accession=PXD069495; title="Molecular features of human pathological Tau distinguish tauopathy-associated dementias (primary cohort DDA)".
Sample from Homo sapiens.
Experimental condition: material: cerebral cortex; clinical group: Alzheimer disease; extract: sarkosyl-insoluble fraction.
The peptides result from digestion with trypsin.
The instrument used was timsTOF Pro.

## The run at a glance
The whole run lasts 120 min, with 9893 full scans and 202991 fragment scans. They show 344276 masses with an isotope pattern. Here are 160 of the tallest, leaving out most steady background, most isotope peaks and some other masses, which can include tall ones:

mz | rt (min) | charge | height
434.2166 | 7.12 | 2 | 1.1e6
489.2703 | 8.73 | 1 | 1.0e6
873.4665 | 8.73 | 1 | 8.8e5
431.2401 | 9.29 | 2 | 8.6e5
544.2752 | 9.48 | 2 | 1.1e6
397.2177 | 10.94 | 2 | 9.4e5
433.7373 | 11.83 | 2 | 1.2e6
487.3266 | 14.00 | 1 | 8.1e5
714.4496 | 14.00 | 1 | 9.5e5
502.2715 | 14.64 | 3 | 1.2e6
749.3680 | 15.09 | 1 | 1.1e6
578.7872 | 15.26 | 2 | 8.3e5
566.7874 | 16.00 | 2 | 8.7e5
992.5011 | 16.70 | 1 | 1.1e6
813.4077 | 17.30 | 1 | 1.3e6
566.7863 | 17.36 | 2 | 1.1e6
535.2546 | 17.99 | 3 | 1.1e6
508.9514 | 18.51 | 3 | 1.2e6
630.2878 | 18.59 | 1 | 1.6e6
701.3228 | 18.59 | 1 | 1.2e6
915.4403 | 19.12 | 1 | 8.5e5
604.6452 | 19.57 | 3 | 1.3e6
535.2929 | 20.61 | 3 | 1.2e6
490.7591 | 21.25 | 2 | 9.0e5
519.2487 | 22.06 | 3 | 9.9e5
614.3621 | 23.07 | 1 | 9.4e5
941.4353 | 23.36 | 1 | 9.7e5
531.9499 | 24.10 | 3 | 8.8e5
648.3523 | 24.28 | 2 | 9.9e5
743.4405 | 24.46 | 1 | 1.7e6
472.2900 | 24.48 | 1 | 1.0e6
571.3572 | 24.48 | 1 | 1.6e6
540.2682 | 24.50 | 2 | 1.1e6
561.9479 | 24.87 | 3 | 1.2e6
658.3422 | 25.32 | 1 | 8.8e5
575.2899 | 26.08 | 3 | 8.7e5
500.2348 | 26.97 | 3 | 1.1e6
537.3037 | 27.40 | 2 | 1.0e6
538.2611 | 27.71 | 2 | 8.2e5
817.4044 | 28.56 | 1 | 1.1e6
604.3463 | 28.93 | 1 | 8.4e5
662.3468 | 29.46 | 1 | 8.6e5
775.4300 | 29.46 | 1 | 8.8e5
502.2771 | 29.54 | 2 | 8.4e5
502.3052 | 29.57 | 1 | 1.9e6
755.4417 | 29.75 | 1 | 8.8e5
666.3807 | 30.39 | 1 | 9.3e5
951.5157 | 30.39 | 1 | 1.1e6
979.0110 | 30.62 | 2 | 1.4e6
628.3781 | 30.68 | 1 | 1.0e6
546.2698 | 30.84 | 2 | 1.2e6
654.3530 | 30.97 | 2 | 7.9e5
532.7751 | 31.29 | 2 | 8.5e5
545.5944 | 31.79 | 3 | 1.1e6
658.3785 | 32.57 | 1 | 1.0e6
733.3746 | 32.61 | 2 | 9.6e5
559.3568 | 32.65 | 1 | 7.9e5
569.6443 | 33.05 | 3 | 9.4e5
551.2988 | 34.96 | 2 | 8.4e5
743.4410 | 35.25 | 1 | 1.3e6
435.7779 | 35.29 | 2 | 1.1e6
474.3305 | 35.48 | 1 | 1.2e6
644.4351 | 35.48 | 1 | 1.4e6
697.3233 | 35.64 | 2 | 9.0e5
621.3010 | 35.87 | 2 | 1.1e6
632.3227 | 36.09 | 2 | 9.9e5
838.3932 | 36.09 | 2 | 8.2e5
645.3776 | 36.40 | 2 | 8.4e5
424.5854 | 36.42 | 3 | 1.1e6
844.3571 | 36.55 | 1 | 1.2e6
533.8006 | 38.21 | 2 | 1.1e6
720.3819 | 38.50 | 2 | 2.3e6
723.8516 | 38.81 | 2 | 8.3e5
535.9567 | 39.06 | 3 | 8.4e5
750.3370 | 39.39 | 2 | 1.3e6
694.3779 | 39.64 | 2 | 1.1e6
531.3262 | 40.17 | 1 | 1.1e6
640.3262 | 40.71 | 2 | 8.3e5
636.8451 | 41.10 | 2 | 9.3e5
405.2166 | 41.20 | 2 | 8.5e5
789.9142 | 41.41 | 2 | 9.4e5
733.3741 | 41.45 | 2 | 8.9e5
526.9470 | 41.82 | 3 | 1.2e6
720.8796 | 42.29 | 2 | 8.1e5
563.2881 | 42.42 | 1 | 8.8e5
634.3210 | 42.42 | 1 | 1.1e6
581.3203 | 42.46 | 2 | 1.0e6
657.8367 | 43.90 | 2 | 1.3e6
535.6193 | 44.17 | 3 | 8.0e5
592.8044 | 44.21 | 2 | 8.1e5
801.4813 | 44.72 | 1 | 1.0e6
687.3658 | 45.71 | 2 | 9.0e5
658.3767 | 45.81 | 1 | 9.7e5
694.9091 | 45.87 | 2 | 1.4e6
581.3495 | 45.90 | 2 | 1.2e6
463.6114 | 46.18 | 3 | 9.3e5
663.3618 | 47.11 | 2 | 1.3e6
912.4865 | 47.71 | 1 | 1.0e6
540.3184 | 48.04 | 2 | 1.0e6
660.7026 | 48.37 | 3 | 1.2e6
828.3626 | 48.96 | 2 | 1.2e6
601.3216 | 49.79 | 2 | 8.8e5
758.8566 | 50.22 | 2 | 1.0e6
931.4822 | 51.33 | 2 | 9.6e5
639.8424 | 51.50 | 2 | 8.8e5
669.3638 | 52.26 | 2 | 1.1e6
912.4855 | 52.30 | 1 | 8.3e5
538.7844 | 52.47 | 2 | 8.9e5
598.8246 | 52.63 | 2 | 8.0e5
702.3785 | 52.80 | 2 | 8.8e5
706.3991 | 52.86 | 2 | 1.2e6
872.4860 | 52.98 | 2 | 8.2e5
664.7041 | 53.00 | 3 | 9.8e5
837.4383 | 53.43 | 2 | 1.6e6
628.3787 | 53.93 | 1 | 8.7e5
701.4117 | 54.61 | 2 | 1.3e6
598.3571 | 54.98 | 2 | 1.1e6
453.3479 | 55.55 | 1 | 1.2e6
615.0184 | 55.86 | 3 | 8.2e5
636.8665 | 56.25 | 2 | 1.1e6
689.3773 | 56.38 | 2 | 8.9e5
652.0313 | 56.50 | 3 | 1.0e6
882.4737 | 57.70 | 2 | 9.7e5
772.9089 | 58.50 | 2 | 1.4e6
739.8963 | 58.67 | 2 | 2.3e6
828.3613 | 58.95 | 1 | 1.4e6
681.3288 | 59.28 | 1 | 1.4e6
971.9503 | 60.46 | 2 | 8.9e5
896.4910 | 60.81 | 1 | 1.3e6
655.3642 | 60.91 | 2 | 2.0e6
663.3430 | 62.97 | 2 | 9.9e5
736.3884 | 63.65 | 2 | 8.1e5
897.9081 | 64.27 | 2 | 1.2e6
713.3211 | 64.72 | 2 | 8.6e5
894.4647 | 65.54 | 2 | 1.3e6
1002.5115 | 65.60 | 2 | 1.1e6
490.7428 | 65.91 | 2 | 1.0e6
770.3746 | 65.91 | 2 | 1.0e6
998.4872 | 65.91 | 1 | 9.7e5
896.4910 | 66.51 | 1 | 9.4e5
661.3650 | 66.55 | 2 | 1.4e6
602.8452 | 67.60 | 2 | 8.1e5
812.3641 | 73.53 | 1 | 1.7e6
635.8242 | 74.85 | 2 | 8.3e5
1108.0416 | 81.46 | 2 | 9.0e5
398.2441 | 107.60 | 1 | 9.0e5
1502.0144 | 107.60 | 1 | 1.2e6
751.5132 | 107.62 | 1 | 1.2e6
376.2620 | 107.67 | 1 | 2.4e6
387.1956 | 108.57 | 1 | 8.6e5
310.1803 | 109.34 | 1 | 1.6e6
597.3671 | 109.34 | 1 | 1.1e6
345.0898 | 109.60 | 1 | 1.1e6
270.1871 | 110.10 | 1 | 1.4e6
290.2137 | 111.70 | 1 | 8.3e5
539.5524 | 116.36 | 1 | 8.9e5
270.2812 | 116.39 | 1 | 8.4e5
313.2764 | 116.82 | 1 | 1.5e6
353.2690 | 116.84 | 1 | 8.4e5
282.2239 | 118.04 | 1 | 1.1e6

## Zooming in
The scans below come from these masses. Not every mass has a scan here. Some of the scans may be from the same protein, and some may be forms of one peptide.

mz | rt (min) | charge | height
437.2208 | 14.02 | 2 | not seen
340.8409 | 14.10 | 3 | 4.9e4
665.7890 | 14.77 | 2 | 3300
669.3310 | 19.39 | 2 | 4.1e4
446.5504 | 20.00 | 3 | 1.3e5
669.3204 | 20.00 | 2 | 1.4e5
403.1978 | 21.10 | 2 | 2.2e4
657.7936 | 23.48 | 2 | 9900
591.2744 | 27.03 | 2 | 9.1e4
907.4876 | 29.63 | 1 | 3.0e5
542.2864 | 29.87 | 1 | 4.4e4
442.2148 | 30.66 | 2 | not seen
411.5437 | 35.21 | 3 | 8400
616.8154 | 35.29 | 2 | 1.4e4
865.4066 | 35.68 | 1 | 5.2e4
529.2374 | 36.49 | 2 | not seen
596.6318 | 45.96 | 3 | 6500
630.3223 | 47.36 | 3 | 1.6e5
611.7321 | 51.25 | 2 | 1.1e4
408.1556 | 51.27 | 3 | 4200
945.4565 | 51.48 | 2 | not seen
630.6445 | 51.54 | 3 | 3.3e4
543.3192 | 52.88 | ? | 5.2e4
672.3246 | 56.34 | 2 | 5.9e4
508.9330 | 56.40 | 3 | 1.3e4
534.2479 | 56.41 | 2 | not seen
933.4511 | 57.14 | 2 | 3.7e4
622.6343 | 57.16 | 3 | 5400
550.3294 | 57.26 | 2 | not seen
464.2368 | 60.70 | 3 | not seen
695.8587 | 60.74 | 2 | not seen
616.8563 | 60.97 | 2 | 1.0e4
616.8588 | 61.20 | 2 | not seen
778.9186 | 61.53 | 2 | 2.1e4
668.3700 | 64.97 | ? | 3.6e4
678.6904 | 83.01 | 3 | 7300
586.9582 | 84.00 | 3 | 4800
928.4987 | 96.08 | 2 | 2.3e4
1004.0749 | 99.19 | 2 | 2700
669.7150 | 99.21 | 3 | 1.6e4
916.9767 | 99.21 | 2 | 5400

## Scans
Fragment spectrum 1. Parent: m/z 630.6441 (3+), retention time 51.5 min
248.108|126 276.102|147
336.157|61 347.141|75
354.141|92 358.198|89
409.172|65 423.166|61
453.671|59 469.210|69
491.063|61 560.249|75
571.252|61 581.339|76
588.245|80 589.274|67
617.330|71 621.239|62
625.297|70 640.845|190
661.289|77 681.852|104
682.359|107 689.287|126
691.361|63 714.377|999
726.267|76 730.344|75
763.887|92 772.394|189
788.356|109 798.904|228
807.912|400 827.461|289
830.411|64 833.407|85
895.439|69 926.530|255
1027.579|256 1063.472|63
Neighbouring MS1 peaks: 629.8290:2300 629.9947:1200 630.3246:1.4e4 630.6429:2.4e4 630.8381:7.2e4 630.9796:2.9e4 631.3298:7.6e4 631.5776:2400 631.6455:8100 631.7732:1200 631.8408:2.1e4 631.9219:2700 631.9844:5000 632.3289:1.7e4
Likeliest peptide: TC[Propionamide]AYTN[Deamidated]HTVLPEALER
Certainty: strong, 90%
Protein: Glycogen phosphorylase, brain form (PYGB, P11216) (or a close relative)
Peaks accounted for:
248.108: a2
276.102: b2
336.157: internal-AYT
347.141: b3
354.141: internal-TN[Deamidated]H
423.166: b7-H2O++
617.330: y5
681.852: y12-H2O++
682.359: y12-NH3++
714.377: y6
726.267: b6
763.887: y13-NH3++
772.394: y13++
798.904: y14-H2O++
807.912: y14++
827.461: y7
926.530: y8
1027.579: y9
1063.472: b9

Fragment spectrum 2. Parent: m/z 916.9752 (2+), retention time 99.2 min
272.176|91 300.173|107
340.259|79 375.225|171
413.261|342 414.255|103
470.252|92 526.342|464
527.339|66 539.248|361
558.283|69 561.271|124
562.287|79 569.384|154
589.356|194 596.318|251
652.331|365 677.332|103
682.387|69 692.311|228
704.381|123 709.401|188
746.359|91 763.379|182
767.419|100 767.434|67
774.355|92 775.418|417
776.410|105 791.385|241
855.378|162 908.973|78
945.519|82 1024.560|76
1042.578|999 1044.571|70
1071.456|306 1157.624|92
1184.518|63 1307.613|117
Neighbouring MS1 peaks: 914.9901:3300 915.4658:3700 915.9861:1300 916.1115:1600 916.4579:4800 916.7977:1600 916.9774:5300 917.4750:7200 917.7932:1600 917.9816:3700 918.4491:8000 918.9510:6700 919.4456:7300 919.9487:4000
Likeliest peptide: WLLLC[Trioxidation]NPGLADTIVEK
Certainty: strong, 90%
Protein: Glycogen phosphorylase, brain form (PYGB, P11216)
Peaks accounted for:
272.176: a2
300.173: b2
340.259: internal-LLL
375.225: y3
413.261: b3
526.342: b4
589.356: y5
677.332: b5
704.381: y6
763.379: a6
774.355: b6-NH3
775.418: y7
791.385: b6
945.519: y9
1024.560: y10-H2O
1042.578: y10
1307.613: y12

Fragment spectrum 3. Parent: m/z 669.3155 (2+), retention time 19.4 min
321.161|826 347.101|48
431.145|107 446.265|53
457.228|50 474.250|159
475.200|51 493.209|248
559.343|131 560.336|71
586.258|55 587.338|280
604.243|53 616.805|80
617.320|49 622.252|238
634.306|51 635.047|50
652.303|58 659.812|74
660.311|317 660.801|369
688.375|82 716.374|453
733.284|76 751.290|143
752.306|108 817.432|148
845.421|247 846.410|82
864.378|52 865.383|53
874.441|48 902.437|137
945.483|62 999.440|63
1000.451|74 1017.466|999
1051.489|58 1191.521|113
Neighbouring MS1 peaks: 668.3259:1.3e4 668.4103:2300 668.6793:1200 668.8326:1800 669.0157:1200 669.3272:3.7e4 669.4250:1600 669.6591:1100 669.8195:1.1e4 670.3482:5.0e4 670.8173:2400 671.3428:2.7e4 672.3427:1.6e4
Likeliest peptide: RMSVIEEGDC[Propionamide]K
Certainty: very strong, 99%
Protein: Glycogen phosphorylase, brain form (PYGB, P11216)
Peaks accounted for:
321.161: y2
347.101: internal-GDC[Propionamide]
431.145: internal-EEGD
457.228: b4-NH3
474.250: b4
475.200: y4-H2O
493.209: y4
559.343: a5
587.338: b5
604.243: y5-H2O
622.252: y5
660.311: precursor-H2O++
660.801: precursor-NH3++
716.374: b6
733.284: y6-H2O
751.290: y6
845.421: b7
864.378: y7
865.383: y7 M+1
874.441: a8
902.437: b8
999.440: b9-H2O
1000.451: b9-NH3
1017.466: b9
1191.521: b10

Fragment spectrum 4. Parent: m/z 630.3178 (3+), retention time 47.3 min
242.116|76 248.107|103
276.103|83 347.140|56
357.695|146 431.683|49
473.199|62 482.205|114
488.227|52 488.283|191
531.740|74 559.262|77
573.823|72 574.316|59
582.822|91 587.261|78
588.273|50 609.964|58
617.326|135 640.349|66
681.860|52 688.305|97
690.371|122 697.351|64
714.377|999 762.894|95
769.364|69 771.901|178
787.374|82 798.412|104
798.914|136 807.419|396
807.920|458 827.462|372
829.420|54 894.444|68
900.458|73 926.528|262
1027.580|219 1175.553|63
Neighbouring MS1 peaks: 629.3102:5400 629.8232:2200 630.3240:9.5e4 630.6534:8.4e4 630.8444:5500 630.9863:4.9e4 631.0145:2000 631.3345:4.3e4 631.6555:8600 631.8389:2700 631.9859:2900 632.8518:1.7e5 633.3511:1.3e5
Relative to scan 1, this peptide measures about 0.98 Da lighter. Shared peaks include that scan's b2, b3, y5, y6, y7, y8 and y9. Shifted by that mass, divided by the ion's charge: scan 1's y13++ to 771.901, y14++ to 807.419.
Likeliest peptide: TC[Propionamide]AYTNHTVLPEALER
Certainty: very strong, 99%
Protein: Glycogen phosphorylase, brain form (PYGB, P11216) (or a close relative)
Peaks accounted for:
248.107: a2
276.103: b2
347.140: b3
357.695: y6++
431.683: b7++
473.199: b8-H2O++
482.205: b8++
488.283: y4
531.740: b9++
573.823: y10-H2O++
574.316: y10-NH3++
582.822: y10++
588.273: b10++
617.326: y5
681.860: y12-NH3++
690.371: y12++
697.351: y6-NH3
714.377: y6
762.894: y13-H2O++
771.901: y13++
798.412: y14-H2O++
798.914: y14-NH3++
807.419: y14++
807.920: y14++ M+1
827.462: y7
894.444: y15++
926.528: y8
1027.580: y9
1175.553: b10

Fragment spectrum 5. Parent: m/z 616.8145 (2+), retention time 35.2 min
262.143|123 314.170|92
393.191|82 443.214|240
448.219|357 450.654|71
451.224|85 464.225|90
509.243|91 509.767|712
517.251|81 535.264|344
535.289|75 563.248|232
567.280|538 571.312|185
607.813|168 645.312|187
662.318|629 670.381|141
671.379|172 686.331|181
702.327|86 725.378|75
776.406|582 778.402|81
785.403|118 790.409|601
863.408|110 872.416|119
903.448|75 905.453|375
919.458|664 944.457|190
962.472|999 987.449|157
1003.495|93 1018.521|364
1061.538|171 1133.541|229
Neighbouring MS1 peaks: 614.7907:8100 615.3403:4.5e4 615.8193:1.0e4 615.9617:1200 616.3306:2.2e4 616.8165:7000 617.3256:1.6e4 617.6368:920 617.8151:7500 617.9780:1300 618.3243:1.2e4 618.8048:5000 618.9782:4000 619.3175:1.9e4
Likeliest peptide: VDVEKVDWDK
Certainty: very strong, 99%
Protein: Glycogen phosphorylase, brain form (PYGB, P11216)
Peaks accounted for:
262.143: y2
314.170: b3
443.214: b4
448.219: y3
451.224: y7-H2O++
509.767: y8++
563.248: y4
567.280: y9++
571.312: b5
607.813: precursor-H2O++
662.318: y5
670.381: b6
785.403: b7
790.409: y6
919.458: y7
1018.521: y8
1133.541: y9

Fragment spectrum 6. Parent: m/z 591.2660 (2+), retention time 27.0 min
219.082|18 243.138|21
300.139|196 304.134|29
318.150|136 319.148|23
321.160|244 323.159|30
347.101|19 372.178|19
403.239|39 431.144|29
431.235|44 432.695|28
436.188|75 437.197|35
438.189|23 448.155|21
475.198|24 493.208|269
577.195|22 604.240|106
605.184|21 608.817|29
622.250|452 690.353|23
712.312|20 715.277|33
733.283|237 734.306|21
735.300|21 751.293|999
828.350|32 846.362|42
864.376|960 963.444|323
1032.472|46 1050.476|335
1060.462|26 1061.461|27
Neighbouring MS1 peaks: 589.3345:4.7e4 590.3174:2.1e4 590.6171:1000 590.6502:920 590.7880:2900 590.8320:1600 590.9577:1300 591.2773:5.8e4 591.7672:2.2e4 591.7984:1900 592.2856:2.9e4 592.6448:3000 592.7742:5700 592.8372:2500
Against scan 3, the neutral mass is about 156.10 Da lighter. Recurring here: that scan's y2, y4, y5, y6 and y7. Moved by the same mass: scan 3's b4 to 318.150 (b3 here), b5 to 431.235 (b4 here).
Likeliest peptide: MSVIEEGDC[Propionamide]K
Certainty: very strong, 99%
Protein: Glycogen phosphorylase, brain form (PYGB, P11216)
Peaks accounted for:
219.082: b2
300.139: b3-H2O
304.134: y2-NH3
318.150: b3
321.160: y2
347.101: internal-GDC[Propionamide]
372.178: internal-IEE
403.239: a4
431.144: internal-EEGD
431.235: b4
432.695: y7++
436.188: y3
475.198: y4-H2O
493.208: y4
604.240: y5-H2O
622.250: y5
733.283: y6-H2O
751.293: y6
846.362: y7-H2O
864.376: y7
963.444: y8
1032.472: y9-H2O
1050.476: y9

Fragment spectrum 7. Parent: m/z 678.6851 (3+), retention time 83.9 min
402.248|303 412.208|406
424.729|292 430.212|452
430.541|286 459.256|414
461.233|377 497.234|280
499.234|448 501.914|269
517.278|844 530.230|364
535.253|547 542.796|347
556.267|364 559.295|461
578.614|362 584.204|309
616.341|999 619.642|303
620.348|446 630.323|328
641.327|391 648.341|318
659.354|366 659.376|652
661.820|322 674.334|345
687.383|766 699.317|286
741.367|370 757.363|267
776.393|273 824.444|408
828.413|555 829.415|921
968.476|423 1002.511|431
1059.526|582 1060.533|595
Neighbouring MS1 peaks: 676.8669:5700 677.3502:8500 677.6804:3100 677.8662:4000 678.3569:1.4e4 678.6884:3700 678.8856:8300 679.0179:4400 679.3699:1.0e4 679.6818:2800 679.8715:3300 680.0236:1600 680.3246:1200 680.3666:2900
Likeliest peptide: INMAHLC[Propionamide]VIGSHAVN[Deamidated]GVAR
Certainty: weak, 40%
Other candidates: something else - weak, 60%
Protein: Glycogen phosphorylase, brain form (PYGB, P11216), if the peptide is right
Peaks accounted for:
402.248: y4
412.208: b4-H2O
430.212: b4
517.278: y5
559.295: y16+++
616.341: y6
674.334: b12++
687.383: y7
824.444: y8
968.476: y10

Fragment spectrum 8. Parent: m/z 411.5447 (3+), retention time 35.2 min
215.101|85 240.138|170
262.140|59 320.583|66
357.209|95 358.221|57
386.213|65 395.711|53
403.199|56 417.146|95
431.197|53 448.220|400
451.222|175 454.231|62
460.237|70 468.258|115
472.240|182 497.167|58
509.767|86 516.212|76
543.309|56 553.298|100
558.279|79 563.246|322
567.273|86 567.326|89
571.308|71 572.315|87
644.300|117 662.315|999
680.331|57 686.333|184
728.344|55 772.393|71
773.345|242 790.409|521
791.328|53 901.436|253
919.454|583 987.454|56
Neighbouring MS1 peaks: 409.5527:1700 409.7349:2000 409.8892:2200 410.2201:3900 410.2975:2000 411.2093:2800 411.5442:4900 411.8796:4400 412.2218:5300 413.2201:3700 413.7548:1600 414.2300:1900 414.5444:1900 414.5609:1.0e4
Same neutral mass as scan 5, at another charge and at about the same time. The peaks in common include scan 5's y2, y3, y4, y5, y6, y7, y8++ and y9++.
Likeliest peptide: VDVEKVDWDK
Certainty: very strong, 99%
Protein: Glycogen phosphorylase, brain form (PYGB, P11216)
Peaks accounted for:
215.101: b2
262.140: y2
395.711: y6++
431.197: y3-NH3
448.220: y3
451.222: y7-H2O++
460.237: y7++
472.240: internal-DVEK
509.767: y8++
516.212: internal-VDWD
553.298: b5-H2O
558.279: y9-H2O++
563.246: y4
567.273: y9++
571.308: b5
644.300: y5-H2O
662.315: y5
772.393: y6-H2O
790.409: y6
901.436: y7-H2O
919.454: y7

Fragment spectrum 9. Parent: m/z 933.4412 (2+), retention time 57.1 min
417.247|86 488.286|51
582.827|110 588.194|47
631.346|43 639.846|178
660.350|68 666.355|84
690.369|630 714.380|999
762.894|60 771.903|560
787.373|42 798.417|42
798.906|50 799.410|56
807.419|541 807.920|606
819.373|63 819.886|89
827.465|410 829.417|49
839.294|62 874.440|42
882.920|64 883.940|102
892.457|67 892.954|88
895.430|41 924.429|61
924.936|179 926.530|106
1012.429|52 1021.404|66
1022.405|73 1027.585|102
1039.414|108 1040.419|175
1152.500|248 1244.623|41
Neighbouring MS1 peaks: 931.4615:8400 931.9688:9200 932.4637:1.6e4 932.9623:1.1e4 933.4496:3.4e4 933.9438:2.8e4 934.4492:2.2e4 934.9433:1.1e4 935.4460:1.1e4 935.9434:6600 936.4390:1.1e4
Compared with scan 4, the neutral mass is about 23.06 Da lighter. Recurring here: that scan's y6, y7, y8, y9, y10++, y12++, y13++ and y14++. Shifted by that mass, divided by the ion's charge: that scan's b10 to 1152.500, y15++ to 882.920.
Likeliest peptide: TC[Trioxidation]AYTNHTVLPEALER
Certainty: strong, 90%
Protein: Glycogen phosphorylase, brain form (PYGB, P11216) (or a close relative)
Peaks accounted for:
417.247: y3
488.286: y4
582.827: y10++
588.194: b5
639.846: y11++
690.369: y12++
714.380: y6
762.894: y13-H2O++
771.903: y13++
798.417: y14-H2O++
798.906: y14-NH3++
799.410: y14-NH3++ M+1
807.419: y14++
807.920: y14++ M+1
827.465: y7
839.294: b7
882.920: y15++
924.429: precursor-H2O++
924.936: precursor-NH3++
926.530: y8
1021.404: b9-H2O
1022.405: b9-NH3
1027.585: y9
1039.414: b9
1152.500: b10

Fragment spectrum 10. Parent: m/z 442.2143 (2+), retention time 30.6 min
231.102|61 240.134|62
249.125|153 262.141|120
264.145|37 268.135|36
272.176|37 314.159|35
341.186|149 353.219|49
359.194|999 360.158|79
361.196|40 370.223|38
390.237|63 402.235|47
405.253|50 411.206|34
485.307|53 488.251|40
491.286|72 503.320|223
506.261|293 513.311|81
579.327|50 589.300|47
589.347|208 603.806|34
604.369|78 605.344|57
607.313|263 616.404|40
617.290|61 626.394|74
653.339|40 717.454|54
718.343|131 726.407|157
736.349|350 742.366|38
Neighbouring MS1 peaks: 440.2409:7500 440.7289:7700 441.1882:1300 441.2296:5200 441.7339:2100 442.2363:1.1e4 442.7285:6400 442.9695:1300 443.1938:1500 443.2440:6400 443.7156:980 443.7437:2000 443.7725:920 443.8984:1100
Likeliest peptide: FETFPDK
Certainty: very strong, 99%
Protein: Glycogen phosphorylase, brain form (PYGB, P11216)
Peaks accounted for:
249.125: a2
262.141: y2
341.186: y3-H2O
359.194: y3
360.158: b3-H2O
488.251: y4-H2O
506.261: y4
589.300: y5-H2O
607.313: y5
718.343: y6-H2O
736.349: y6

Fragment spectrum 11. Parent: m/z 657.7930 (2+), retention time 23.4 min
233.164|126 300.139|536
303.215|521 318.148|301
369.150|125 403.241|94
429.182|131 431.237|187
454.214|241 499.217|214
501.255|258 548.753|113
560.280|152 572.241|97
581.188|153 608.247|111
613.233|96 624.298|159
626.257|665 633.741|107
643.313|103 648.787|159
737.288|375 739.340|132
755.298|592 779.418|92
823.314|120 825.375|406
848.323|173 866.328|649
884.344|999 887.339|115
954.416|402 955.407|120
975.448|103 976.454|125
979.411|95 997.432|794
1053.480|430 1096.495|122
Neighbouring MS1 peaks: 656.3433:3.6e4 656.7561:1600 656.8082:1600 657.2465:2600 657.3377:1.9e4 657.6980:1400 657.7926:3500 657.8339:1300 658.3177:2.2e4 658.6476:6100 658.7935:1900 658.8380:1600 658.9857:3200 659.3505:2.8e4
Compared with scan 6, this peptide measures about 133.05 Da heavier. Shared peaks include scan 6's b3 and b4. Moved by the same mass: scan 6's y2 to 454.214 (y3 here), y4 to 626.257 (y5 here), y5 to 755.298 (y6 here), y6 to 884.344 (y7 here), y7 to 997.432 (y8 here).
Likeliest peptide: MSVIEEGDC[Trioxidation]KR
Certainty: strong, 85%
Other candidates: something else - very weak, 15%
Protein: Glycogen phosphorylase, brain form (PYGB, P11216)
Peaks accounted for:
300.139: b3-H2O
303.215: y2
318.148: b3
369.150: y6-H2O++
403.241: a4
431.237: b4
454.214: y3
499.217: y8++
548.753: y9++
560.280: b5
608.247: y5-H2O
626.257: y5
648.787: precursor-H2O++
737.288: y6-H2O
755.298: y6
866.328: y7-H2O
884.344: y7
979.411: y8-H2O
997.432: y8
1096.495: y9

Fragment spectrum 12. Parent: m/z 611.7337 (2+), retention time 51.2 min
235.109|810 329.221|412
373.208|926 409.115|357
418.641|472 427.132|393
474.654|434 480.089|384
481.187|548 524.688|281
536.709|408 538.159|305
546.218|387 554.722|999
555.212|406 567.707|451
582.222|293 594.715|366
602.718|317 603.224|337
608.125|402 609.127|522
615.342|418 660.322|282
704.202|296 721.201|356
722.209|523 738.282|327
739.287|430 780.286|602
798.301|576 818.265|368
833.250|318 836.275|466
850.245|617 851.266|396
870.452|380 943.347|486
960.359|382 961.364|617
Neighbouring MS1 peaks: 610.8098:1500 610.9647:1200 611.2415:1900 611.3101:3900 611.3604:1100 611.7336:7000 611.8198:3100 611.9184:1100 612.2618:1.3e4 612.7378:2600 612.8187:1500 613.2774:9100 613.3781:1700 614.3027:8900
Likeliest peptide: DFYELEPEK + an iron(III) ion in place of three protons (+52.911 Da) (site open)
Certainty: strong, 90%
Protein: Glycogen phosphorylase, brain form (PYGB, P11216)
Peaks accounted for:
235.109: a2
373.208: y3
602.718: precursor-H2O++
603.224: precursor-NH3++
608.125: b4
615.342: y5
721.201: b5
850.245: b6
960.359: y7

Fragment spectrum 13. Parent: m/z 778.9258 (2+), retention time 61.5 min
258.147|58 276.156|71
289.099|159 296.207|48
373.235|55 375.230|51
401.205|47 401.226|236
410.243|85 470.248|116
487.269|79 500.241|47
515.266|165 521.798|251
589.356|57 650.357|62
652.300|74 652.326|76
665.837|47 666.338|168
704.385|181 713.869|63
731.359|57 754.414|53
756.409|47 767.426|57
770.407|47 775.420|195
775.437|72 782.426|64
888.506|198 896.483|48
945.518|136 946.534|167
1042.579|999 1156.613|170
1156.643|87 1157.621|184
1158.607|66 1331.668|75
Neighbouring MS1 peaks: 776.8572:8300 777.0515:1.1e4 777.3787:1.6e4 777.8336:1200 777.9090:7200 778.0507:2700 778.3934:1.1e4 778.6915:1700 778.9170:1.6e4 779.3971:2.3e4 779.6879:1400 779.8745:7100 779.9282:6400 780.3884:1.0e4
Relative to scan 2, the neutral mass is about 276.10 Da lighter. The peaks in common include that scan's y3, y5, y6, y7, y9 and y10. Shifted by that mass: scan 2's b5 to 401.226 (b3 here).
Likeliest peptide: LLC[Propionamide]NPGLADTIVEK
Certainty: very strong, 99%
Protein: Glycogen phosphorylase, brain form (PYGB, P11216)
Peaks accounted for:
258.147: y2-H2O
276.156: y2
289.099: internal-C[Propionamide]N
375.230: y3
401.205: internal-LADT
401.226: b3
487.269: a4
515.266: b4
521.798: y10++
589.356: y5
665.837: y12++
704.385: y6
713.869: y13-NH3++
770.407: precursor-NH3++
775.420: y7
782.426: b7
888.506: y8
945.518: y9
1042.579: y10
1156.613: y11
1157.621: y11 M+1

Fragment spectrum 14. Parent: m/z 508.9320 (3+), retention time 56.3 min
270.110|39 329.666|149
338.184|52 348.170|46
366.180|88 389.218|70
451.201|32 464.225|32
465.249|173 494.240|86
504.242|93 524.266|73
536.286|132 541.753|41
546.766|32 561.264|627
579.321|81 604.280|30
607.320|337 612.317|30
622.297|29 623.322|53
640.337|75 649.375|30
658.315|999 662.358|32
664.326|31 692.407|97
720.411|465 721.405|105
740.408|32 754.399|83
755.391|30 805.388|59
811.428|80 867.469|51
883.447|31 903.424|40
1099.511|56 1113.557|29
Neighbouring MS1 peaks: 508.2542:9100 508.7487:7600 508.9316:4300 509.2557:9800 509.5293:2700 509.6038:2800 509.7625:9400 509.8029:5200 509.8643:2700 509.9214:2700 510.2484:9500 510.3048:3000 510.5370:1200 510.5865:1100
Likeliest peptide: LDHVAALFPGDVDR
Certainty: very strong, 99%
Protein: Glycogen phosphorylase, brain form (PYGB, P11216)
Peaks accounted for:
270.110: internal-PGD
329.666: y6++
338.184: a3
348.170: b3-H2O
366.180: b3
389.218: y3
465.249: b4
504.242: y4
536.286: b5
561.264: y5
607.320: b6
640.337: y12-NH3++
658.315: y6
720.411: b7
805.388: y7
867.469: b8

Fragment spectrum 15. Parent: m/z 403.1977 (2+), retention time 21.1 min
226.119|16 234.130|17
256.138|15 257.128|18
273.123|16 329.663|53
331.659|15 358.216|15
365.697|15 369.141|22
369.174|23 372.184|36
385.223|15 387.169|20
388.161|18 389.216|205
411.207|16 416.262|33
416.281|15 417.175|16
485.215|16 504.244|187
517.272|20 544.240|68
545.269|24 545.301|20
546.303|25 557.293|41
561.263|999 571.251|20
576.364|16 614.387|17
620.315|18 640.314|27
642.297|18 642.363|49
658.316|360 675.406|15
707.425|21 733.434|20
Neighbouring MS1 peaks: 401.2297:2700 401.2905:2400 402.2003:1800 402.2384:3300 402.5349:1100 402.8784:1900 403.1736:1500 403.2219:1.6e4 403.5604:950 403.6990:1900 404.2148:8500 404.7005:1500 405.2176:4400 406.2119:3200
Relative to scan 14, the neutral mass is about 719.39 Da lighter. The peaks in common include scan 14's y3, y4, y5, y6 and y6++.
Likeliest peptide: FPGDVDR
Certainty: very strong, 98%
Protein: Glycogen phosphorylase, brain form (PYGB, P11216) (or a close relative)
Peaks accounted for:
273.123: y2-NH3
329.663: y6++
372.184: y3-NH3
389.216: y3
417.175: b4
504.244: y4
544.240: y5-NH3
561.263: y5
640.314: y6-H2O
658.316: y6

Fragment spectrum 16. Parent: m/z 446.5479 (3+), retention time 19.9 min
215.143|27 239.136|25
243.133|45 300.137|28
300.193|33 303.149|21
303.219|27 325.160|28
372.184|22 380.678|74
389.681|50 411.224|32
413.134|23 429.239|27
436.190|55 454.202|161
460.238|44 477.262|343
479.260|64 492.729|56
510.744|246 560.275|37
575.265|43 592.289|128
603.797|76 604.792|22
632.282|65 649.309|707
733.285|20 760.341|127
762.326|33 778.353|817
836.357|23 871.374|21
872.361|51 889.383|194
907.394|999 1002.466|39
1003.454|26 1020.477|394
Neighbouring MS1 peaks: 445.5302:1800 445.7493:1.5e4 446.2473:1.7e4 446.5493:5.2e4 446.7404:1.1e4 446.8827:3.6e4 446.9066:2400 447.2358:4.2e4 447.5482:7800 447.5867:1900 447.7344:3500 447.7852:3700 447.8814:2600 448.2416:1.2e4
Against scan 11, this peptide measures about 23.05 Da heavier. Recurring here: scan 11's b5 and y2. Shifted by that mass: scan 11's y3 to 477.262, y5 to 649.309, y6 to 778.353, y7 to 907.394, y8 to 1020.477.
Likeliest peptide: MSVIEEGDC[Propionamide]KR
Certainty: very strong, 99%
Protein: Glycogen phosphorylase, brain form (PYGB, P11216)
Peaks accounted for:
239.136: y3++
243.133: internal-IE
300.137: b3-H2O
300.193: internal-SVI
303.149: internal-C[Propionamide]K
303.219: y2
325.160: y5++
380.678: y6-H2O++
389.681: y6++
429.239: internal-SVIE
454.202: y7++
460.238: y3-NH3
477.262: y3
510.744: y8++
560.275: b5
575.265: y4-NH3
592.289: y4
603.797: y10++
632.282: y5-NH3
649.309: y5
760.341: y6-H2O
778.353: y6
889.383: y7-H2O
907.394: y7
1002.466: y8-H2O
1003.454: y8-NH3
1020.477: y8

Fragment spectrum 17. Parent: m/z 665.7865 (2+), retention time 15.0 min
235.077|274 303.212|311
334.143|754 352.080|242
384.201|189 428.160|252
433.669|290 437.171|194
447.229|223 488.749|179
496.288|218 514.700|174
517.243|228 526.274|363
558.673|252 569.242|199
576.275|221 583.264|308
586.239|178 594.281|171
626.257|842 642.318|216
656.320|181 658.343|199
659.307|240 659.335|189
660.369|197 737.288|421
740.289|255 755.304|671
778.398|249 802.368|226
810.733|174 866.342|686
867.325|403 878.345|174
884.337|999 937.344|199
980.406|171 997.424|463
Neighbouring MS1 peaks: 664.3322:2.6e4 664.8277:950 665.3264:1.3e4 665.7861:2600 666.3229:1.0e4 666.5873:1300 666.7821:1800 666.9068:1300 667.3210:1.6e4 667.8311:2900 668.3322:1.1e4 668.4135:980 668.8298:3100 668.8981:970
Relative to scan 11, the neutral mass is about 15.99 Da heavier. Recurring here: scan 11's y2, y5, y6, y7 and y8. Shifted by that mass: scan 11's b3 to 334.143, b4 to 447.229, b5 to 576.275.
Likeliest peptide: M[Oxidation]SVIEEGDC[Trioxidation]KR
Certainty: moderate, 80%
Other candidates: something else - very weak, 20%
Protein: Glycogen phosphorylase, brain form (PYGB, P11216), if the peptide is right
Peaks accounted for:
235.077: b2
303.212: y2
334.143: b3
433.669: y7-H2O++
447.229: b4
569.242: y4
576.275: b5
583.264: y10-H2O++
626.257: y5
737.288: y6-H2O
755.304: y6
866.342: y7-H2O
867.325: y7-NH3
884.337: y7
980.406: y8-NH3
997.424: y8

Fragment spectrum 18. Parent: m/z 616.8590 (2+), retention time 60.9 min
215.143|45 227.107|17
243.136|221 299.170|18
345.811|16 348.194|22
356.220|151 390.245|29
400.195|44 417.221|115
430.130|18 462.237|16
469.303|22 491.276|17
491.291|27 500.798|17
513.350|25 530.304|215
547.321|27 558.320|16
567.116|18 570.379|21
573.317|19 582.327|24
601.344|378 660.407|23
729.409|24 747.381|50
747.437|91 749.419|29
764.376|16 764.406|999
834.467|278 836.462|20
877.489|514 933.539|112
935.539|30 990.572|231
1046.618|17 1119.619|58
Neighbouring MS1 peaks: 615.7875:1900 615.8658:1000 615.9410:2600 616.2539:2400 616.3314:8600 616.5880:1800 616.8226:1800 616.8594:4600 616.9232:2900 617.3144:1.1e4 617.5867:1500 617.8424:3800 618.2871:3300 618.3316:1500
Likeliest peptide: LEIIYAINQR
Certainty: very strong, 99%
Protein: Glycogen phosphorylase, brain form (PYGB, P11216)
Peaks accounted for:
215.143: a2
243.136: b2
299.170: internal-AIN
348.194: internal-IYA
356.220: b3
400.195: y3-NH3
417.221: y3
462.237: internal-YAIN
469.303: b4
530.304: y4
601.344: y5
747.381: y6-NH3
764.406: y6
877.489: y7
990.572: y8
1119.619: y9

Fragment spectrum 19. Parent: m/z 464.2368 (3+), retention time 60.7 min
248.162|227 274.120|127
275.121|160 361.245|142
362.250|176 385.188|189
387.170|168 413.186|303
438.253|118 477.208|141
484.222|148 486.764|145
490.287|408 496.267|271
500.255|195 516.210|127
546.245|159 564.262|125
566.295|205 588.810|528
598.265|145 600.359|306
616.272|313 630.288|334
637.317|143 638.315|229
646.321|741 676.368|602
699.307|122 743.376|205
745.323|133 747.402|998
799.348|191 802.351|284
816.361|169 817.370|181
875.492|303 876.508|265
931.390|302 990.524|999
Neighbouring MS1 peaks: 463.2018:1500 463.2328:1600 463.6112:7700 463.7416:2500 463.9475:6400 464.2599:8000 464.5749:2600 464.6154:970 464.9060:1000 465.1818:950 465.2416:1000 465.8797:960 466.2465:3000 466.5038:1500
Likeliest peptide: VDWDKAWEITK
Certainty: very strong, 99%
Protein: Glycogen phosphorylase, brain form (PYGB, P11216)
Peaks accounted for:
248.162: y2
361.245: y3
438.253: y7++
486.764: y8-H2O++
490.287: y4
516.210: b4
588.810: y9++
637.317: y10-H2O++
646.321: y10++
676.368: y5
747.402: y6
875.492: y7
990.524: y8

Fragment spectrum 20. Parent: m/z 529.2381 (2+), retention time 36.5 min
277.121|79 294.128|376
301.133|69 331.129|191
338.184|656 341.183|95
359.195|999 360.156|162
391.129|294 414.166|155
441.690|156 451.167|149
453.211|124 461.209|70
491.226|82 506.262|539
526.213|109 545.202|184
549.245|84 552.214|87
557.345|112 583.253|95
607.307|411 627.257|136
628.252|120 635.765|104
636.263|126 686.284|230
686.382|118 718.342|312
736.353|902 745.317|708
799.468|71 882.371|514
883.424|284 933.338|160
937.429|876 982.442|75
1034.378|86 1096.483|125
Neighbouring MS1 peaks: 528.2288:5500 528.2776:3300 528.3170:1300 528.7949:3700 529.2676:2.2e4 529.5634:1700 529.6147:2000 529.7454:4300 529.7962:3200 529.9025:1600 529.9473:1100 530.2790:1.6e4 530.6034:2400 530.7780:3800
Compared with scan 10, the neutral mass is about 174.05 Da heavier. The peaks in common include scan 10's y3, y4, y5 and y6.
Likeliest peptide: C[Propionamide]FETFPDK
Certainty: very strong, 99%
Protein: Glycogen phosphorylase, brain form (PYGB, P11216)
Peaks accounted for:
277.121: internal-FE
294.128: a2
341.183: y3-H2O
359.195: y3
360.156: internal-FPD
451.167: b3
506.262: y4
552.214: b4
607.307: y5
718.342: y6-H2O
736.353: y6
883.424: y7

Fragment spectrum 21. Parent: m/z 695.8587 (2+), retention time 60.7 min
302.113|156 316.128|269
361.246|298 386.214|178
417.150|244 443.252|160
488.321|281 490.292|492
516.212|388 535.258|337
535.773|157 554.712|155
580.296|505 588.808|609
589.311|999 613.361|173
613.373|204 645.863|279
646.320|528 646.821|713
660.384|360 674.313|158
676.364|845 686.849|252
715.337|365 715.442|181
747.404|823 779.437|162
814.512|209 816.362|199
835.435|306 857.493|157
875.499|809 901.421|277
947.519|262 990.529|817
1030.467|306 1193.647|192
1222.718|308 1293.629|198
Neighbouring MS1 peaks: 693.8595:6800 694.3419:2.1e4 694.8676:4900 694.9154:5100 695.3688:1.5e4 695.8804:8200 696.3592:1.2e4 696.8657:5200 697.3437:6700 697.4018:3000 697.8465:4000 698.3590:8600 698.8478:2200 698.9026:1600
The same neutral mass as scan 19, in a different charge state and at about the same time. The peaks in common include scan 19's y3, y4, y5, y6, y7, y8, y9++ and y10++.
Likeliest peptide: VDWDKAWEITK
Certainty: very strong, 99%
Protein: Glycogen phosphorylase, brain form (PYGB, P11216)
Peaks accounted for:
302.113: internal-DW
316.128: internal-WE
361.246: y3
490.292: y4
516.212: b4
580.296: y9-NH3++
588.808: y9++
646.320: y10++
646.821: y10++ M+1
676.364: y5
686.849: precursor-H2O++
715.337: b6
747.404: y6
857.493: y7-H2O
875.499: y7
901.421: b7
990.529: y8
1030.467: b8

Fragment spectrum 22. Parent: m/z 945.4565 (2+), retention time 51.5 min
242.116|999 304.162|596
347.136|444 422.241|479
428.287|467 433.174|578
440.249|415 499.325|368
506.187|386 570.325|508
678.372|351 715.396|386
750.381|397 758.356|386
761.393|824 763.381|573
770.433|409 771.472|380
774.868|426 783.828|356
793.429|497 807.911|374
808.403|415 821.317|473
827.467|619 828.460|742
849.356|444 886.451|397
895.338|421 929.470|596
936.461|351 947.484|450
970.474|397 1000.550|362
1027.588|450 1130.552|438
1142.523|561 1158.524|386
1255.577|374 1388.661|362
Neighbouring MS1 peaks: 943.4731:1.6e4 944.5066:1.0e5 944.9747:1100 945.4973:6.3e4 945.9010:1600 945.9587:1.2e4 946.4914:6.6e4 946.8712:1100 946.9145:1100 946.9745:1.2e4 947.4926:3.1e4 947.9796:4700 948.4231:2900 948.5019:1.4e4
Likeliest peptide: TC[Propionamide]AYTN[Deamidated]HTVLPEALER
Certainty: very weak, 25%
Other candidates: something else - moderate, 75%
Protein: Glycogen phosphorylase, brain form (PYGB, P11216) (or a close relative), if the peptide is right
Peaks accounted for:
304.162: y2
347.136: b3
763.381: y13-H2O++
807.911: y14++
827.467: y7
936.461: precursor-H2O++
1027.588: y9
1158.524: b10-H2O
1255.577: b11-H2O

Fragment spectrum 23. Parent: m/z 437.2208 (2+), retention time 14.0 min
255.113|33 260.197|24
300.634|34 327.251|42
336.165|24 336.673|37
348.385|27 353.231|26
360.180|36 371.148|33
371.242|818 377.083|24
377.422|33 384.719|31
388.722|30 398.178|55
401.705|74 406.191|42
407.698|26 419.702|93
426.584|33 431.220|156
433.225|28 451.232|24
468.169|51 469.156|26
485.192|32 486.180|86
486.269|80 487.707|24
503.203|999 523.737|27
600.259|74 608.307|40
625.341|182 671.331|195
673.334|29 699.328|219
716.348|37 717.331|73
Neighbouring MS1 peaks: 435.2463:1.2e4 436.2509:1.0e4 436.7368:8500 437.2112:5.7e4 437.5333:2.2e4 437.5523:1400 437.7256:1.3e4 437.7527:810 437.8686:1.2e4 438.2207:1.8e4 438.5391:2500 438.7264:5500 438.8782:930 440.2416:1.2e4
Likeliest peptide: GC[Propionamide]RDPVR
Certainty: strong, 95%
Protein: Glycogen phosphorylase, brain form (PYGB, P11216) (or a close relative)
Peaks accounted for:
300.634: b5++
353.231: y3-H2O
360.180: a3
371.148: b3-NH3
371.242: y3
485.192: b4-H2O
486.180: b4-NH3
486.269: y4
503.203: b4
600.259: b5
625.341: y5-NH3
671.331: a6
699.328: b6

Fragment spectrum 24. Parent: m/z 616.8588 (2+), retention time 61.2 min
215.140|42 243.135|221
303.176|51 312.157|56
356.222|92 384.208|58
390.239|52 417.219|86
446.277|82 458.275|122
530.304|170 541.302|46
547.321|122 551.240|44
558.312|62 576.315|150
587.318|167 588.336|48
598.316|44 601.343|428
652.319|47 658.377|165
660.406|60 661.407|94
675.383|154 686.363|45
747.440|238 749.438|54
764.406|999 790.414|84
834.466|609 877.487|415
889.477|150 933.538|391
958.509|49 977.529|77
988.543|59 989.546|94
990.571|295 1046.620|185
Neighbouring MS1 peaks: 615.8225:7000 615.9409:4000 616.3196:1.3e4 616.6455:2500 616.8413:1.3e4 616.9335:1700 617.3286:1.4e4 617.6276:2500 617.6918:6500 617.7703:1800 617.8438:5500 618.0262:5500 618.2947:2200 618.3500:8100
The same precursor as scan 18 and at about the same time. The peaks in common include that scan's b2, b3, y3, y4, y5, y6, y7 and y8.
Likeliest peptide: LEIIYAINQR
Certainty: very strong, 99%
Protein: Glycogen phosphorylase, brain form (PYGB, P11216)
Peaks accounted for:
215.140: a2
243.135: b2
303.176: y2
356.222: b3
390.239: internal-IIY
417.219: y3
530.304: y4
601.343: y5
764.406: y6
877.487: y7
990.571: y8

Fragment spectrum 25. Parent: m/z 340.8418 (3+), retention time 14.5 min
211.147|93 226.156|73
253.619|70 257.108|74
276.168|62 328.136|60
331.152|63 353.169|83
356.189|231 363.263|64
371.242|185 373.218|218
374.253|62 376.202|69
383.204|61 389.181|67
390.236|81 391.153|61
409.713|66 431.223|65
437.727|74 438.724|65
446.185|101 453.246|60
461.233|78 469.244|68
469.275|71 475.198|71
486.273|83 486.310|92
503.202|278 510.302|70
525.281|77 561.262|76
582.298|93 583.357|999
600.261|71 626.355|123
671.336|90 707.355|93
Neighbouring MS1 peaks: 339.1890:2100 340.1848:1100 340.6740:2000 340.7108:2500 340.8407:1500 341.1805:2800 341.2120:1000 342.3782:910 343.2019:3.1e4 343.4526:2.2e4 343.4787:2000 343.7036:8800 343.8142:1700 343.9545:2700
Likeliest peptide: FGC[Propionamide]RDPVR
Certainty: strong, 90%
Protein: Glycogen phosphorylase, brain form (PYGB, P11216) (or a close relative)
Peaks accounted for:
371.242: y3
469.244: y4-NH3
486.273: y4

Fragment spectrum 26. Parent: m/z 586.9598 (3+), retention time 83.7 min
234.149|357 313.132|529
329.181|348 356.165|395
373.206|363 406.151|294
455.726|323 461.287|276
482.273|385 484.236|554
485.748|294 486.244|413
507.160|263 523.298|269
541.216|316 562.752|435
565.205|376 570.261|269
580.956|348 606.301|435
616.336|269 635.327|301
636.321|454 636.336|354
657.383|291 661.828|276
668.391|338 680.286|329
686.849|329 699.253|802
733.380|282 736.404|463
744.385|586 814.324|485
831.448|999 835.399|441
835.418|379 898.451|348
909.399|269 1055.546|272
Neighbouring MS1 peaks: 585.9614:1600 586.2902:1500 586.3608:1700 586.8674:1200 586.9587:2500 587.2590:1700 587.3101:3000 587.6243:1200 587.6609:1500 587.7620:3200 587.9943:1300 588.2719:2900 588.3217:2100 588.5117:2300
Likeliest peptide: QSVFKDFYELEPEK
Certainty: weak, 60%
Other candidates: something else - weak, 40%
Protein: Glycogen phosphorylase, brain form (PYGB, P11216), if the peptide is right
Peaks accounted for:
373.206: y3
484.236: y4-H2O
580.956: precursor-H2O+++
744.385: y6
835.399: b7-NH3

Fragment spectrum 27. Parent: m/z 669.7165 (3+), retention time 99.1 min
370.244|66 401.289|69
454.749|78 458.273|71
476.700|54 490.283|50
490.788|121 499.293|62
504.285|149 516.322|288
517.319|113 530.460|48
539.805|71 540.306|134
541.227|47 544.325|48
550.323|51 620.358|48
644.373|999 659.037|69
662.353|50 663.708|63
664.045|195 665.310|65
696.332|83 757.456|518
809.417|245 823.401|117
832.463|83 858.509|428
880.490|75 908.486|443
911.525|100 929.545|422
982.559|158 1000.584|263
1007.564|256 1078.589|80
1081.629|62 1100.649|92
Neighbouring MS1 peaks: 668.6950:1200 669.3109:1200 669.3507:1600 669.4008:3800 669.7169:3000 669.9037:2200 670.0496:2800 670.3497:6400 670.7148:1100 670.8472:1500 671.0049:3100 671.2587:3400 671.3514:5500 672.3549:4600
Likeliest peptide: LKQEYFVVAATLQDIIR
Certainty: very strong, 99%
Protein: Glycogen phosphorylase, brain form (PYGB, P11216) (or a close relative)
Peaks accounted for:
370.244: b3
401.289: y3
454.749: b7++
499.293: b4
504.285: b8++
516.322: y4
539.805: b9++
550.323: y10++
644.373: y5
662.353: b5
663.708: precursor-H2O+++
664.045: precursor-NH3+++
757.456: y6
809.417: b6
858.509: y7
880.490: a7
908.486: b7
911.525: y8-H2O
929.545: y8
982.559: y9-H2O
1000.584: y9
1007.564: b8
1078.589: b9
1081.629: y10-H2O

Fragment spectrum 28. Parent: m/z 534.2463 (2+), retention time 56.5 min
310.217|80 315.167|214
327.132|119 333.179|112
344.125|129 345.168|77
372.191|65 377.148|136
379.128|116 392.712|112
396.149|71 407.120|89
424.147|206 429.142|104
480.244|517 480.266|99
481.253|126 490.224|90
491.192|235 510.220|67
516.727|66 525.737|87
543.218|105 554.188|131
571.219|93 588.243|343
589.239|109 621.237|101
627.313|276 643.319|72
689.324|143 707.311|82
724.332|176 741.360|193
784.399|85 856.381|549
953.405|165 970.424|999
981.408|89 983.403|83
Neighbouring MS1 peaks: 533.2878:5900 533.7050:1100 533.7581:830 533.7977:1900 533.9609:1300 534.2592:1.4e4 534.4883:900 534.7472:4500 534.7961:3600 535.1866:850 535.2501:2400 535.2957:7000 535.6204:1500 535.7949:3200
Likeliest peptide: PNDNFFEGK
Certainty: very strong, 99%
Protein: Glycogen phosphorylase, brain form (PYGB, P11216) (or a close relative)
Peaks accounted for:
315.167: y3-H2O
327.132: b3
333.179: y3
377.148: internal-DNF
424.147: b4-NH3
480.244: y4
491.192: internal-NDNF
525.737: precursor-NH3++
571.219: b5-NH3
588.243: b5
627.313: y5
724.332: y6-NH3
741.360: y6
856.381: y7
953.405: y8-NH3
970.424: y8

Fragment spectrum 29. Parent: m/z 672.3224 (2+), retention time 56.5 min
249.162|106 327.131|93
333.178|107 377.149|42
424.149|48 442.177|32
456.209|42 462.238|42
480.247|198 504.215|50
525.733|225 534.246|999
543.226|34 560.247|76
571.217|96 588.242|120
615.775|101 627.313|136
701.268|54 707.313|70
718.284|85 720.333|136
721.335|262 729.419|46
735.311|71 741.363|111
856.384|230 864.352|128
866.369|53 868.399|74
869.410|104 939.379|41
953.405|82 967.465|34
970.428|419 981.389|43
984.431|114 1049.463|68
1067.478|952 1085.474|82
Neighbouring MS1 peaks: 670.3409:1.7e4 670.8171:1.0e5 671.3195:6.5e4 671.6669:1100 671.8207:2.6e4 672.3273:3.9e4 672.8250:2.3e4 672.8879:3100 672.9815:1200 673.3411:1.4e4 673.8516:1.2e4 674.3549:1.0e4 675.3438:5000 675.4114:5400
Relative to scan 28, this peptide measures about 276.15 Da heavier. Shared peaks include that scan's y3, y4, y5, y6, y7 and y8.
Likeliest peptide: LYPNDNFFEGK
Certainty: very strong, 99%
Protein: Glycogen phosphorylase, brain form (PYGB, P11216) (or a close relative)
Peaks accounted for:
249.162: a2
327.131: internal-PND
333.178: y3
377.149: internal-DNF
462.238: y4-H2O
480.247: y4
525.733: y9-NH3++
534.246: y9++
588.242: internal-PNDNF
615.775: y10++
627.313: y5
735.311: internal-PNDNFF
741.363: y6
856.384: y7
953.405: y8-NH3
970.428: y8
1049.463: y9-H2O
1067.478: y9

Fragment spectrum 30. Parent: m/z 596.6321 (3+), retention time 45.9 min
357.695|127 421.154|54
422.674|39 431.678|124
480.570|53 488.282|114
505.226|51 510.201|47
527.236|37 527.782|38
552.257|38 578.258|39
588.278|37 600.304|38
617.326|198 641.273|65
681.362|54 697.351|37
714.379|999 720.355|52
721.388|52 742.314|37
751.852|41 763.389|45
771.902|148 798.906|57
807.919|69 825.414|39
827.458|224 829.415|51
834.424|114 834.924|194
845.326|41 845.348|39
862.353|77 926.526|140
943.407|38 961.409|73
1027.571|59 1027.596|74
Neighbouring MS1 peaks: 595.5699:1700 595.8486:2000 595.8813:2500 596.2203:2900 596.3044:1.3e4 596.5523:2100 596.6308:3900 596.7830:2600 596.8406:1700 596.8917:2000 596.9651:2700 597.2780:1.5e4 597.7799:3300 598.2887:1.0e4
Relative to scan 4, this peptide measures about 101.06 Da lighter. Recurring here: scan 4's y4, y5, y6, y6++, y7, y8, y9 and y13++. Shifted by that mass, divided by the ion's charge: that scan's b8++ to 431.678 (b7++ here).
Likeliest peptide: C[Propionamide]AYTNHTVLPEALER
Certainty: very strong, 99%
Protein: Glycogen phosphorylase, brain form (PYGB, P11216) (or a close relative)
Peaks accounted for:
357.695: y6++
422.674: b7-H2O++
431.678: b7++
488.282: y4
510.201: b4
600.304: y5-NH3
617.326: y5
681.362: y12-H2O++
697.351: y6-NH3
714.379: y6
763.389: y13-NH3++
771.902: y13++
798.906: y14-NH3++
827.458: y7
845.326: b7-NH3
862.353: b7
926.526: y8
943.407: b8-H2O
961.409: b8
1027.571: y9

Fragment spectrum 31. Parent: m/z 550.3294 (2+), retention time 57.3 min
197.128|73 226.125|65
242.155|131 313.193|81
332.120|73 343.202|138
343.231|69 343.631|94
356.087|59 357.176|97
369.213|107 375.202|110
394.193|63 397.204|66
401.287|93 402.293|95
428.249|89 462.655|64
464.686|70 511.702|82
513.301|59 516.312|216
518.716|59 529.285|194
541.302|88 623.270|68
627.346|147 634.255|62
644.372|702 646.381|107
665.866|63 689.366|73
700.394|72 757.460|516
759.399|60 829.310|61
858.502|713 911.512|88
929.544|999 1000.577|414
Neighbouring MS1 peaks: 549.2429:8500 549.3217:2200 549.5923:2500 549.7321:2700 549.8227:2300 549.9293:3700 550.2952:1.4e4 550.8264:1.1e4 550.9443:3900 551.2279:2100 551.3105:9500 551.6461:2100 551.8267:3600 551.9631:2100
Compared with scan 27, the neutral mass is about 907.48 Da lighter. Recurring here: scan 27's y3, y4, y5, y6, y7, y8 and y9.
Likeliest peptide: VAATLQDIIR
Certainty: very strong, 99%
Protein: Glycogen phosphorylase, brain form (PYGB, P11216) (or a close relative)
Peaks accounted for:
343.202: b4
357.176: internal-LQD
401.287: y3
516.312: y4
627.346: y5-NH3
644.372: y5
757.460: y6
858.502: y7
929.544: y8
1000.577: y9

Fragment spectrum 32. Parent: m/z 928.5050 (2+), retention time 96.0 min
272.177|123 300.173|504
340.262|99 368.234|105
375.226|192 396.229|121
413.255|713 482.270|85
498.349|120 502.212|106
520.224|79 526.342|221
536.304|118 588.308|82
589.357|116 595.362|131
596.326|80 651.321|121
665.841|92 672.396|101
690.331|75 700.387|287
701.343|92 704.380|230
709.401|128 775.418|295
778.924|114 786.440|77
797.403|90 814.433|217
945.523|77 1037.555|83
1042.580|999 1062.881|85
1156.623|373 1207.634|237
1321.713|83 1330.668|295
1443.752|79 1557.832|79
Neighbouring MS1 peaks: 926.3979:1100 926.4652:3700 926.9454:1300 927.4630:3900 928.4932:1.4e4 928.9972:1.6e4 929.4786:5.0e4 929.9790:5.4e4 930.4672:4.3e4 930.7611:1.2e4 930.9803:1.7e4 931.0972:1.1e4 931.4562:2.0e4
Against scan 2, the neutral mass is about 23.06 Da heavier. Recurring here: scan 2's b3, b4, y3, y5, y6, y7, y9 and y10. Shifted by that mass: scan 2's b5 to 700.387, b6 to 814.433, y12 to 1330.668.
Likeliest peptide: WLLLC[Propionamide]NPGLADTIVEK
Certainty: very strong, 99%
Protein: Glycogen phosphorylase, brain form (PYGB, P11216)
Peaks accounted for:
272.177: a2
300.173: b2
340.262: internal-LLL
375.226: y3
413.255: b3
526.342: b4
589.357: y5
665.841: y12++
672.396: a5
700.387: b5
704.380: y6
775.418: y7
778.924: y14++
786.440: a6
797.403: b6-NH3
814.433: b6
945.523: y9
1042.580: y10
1156.623: y11
1330.668: y12
1443.752: y13

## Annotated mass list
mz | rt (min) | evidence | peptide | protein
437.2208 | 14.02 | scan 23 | GC[Propionamide]RDPVR | PYGB (or a close relative)
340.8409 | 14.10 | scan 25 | FGC[Propionamide]RDPVR | PYGB (or a close relative)
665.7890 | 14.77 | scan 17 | M[Oxidation]SVIEEGDC[Trioxidation]KR (uncertain) | PYGB, if the peptide is right
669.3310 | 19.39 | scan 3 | RMSVIEEGDC[Propionamide]K | PYGB
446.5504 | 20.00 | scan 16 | MSVIEEGDC[Propionamide]KR | PYGB
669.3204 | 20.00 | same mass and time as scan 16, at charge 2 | MSVIEEGDC[Propionamide]KR | PYGB
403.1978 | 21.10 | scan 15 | FPGDVDR | PYGB (or a close relative)
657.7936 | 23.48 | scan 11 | MSVIEEGDC[Trioxidation]KR | PYGB
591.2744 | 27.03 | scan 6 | MSVIEEGDC[Propionamide]K | PYGB
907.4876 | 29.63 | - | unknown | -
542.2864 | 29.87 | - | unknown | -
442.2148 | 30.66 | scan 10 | FETFPDK | PYGB
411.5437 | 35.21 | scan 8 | VDVEKVDWDK | PYGB
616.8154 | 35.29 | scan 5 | VDVEKVDWDK | PYGB
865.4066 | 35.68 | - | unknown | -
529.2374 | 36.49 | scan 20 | C[Propionamide]FETFPDK | PYGB
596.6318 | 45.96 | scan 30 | C[Propionamide]AYTNHTVLPEALER | PYGB (or a close relative)
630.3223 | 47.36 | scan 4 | TC[Propionamide]AYTNHTVLPEALER | PYGB (or a close relative)
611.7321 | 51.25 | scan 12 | DFYELEPEK plus an iron(III) ion in place of three protons (+52.911 Da), site not determined | PYGB
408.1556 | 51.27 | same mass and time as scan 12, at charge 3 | DFYELEPEK and an iron(III) ion in place of three protons (+52.911 Da), position not fixed by the fragments | PYGB
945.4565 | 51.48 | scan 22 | TC[Propionamide]AYTN[Deamidated]HTVLPEALER (only a guess) | PYGB (or a close relative), if the peptide is right
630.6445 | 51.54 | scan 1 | TC[Propionamide]AYTN[Deamidated]HTVLPEALER | PYGB (or a close relative)
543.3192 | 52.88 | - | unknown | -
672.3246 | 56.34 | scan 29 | LYPNDNFFEGK | PYGB (or a close relative)
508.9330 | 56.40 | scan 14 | LDHVAALFPGDVDR | PYGB
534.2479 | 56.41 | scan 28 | PNDNFFEGK | PYGB (or a close relative)
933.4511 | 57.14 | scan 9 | TC[Trioxidation]AYTNHTVLPEALER | PYGB (or a close relative)
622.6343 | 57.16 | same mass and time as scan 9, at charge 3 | TC[Trioxidation]AYTNHTVLPEALER | PYGB (or a close relative)
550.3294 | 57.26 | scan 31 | VAATLQDIIR | PYGB (or a close relative)
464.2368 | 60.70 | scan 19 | VDWDKAWEITK | PYGB
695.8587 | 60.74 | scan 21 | VDWDKAWEITK | PYGB
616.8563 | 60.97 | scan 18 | LEIIYAINQR | PYGB
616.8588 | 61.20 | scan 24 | LEIIYAINQR | PYGB
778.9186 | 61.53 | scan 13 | LLC[Propionamide]NPGLADTIVEK | PYGB
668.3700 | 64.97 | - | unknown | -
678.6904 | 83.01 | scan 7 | INMAHLC[Propionamide]VIGSHAVN[Deamidated]GVAR (only a guess) | PYGB, if the peptide is right
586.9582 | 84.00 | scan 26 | QSVFKDFYELEPEK (uncertain) | PYGB, if the peptide is right
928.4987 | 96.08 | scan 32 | WLLLC[Propionamide]NPGLADTIVEK | PYGB
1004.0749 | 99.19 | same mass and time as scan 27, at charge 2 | LKQEYFVVAATLQDIIR | PYGB (or a close relative)
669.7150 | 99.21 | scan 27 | LKQEYFVVAATLQDIIR | PYGB (or a close relative)
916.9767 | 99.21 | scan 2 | WLLLC[Trioxidation]NPGLADTIVEK | PYGB

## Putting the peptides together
- Scans 1, 2, 3, 4, 5, 6, 8, 9, 10, 11, 12, 13, 14, 15, 16, 18, 19, 20, 21, 23, 24, 25, 27, 28, 29, 30, 31 and 32: 21 peptides of Glycogen phosphorylase, brain form (PYGB, P11216). These scans cover residues 280-290, 294-310, 317-324, 326-333, 355-370, 372-387, 401-410, 412-425, 428-439, 471-479 and 492-507 of its 843 residues. 9 of the peptides could also come from a close relative. Scans 7, 17, 22 and 26 may belong here too.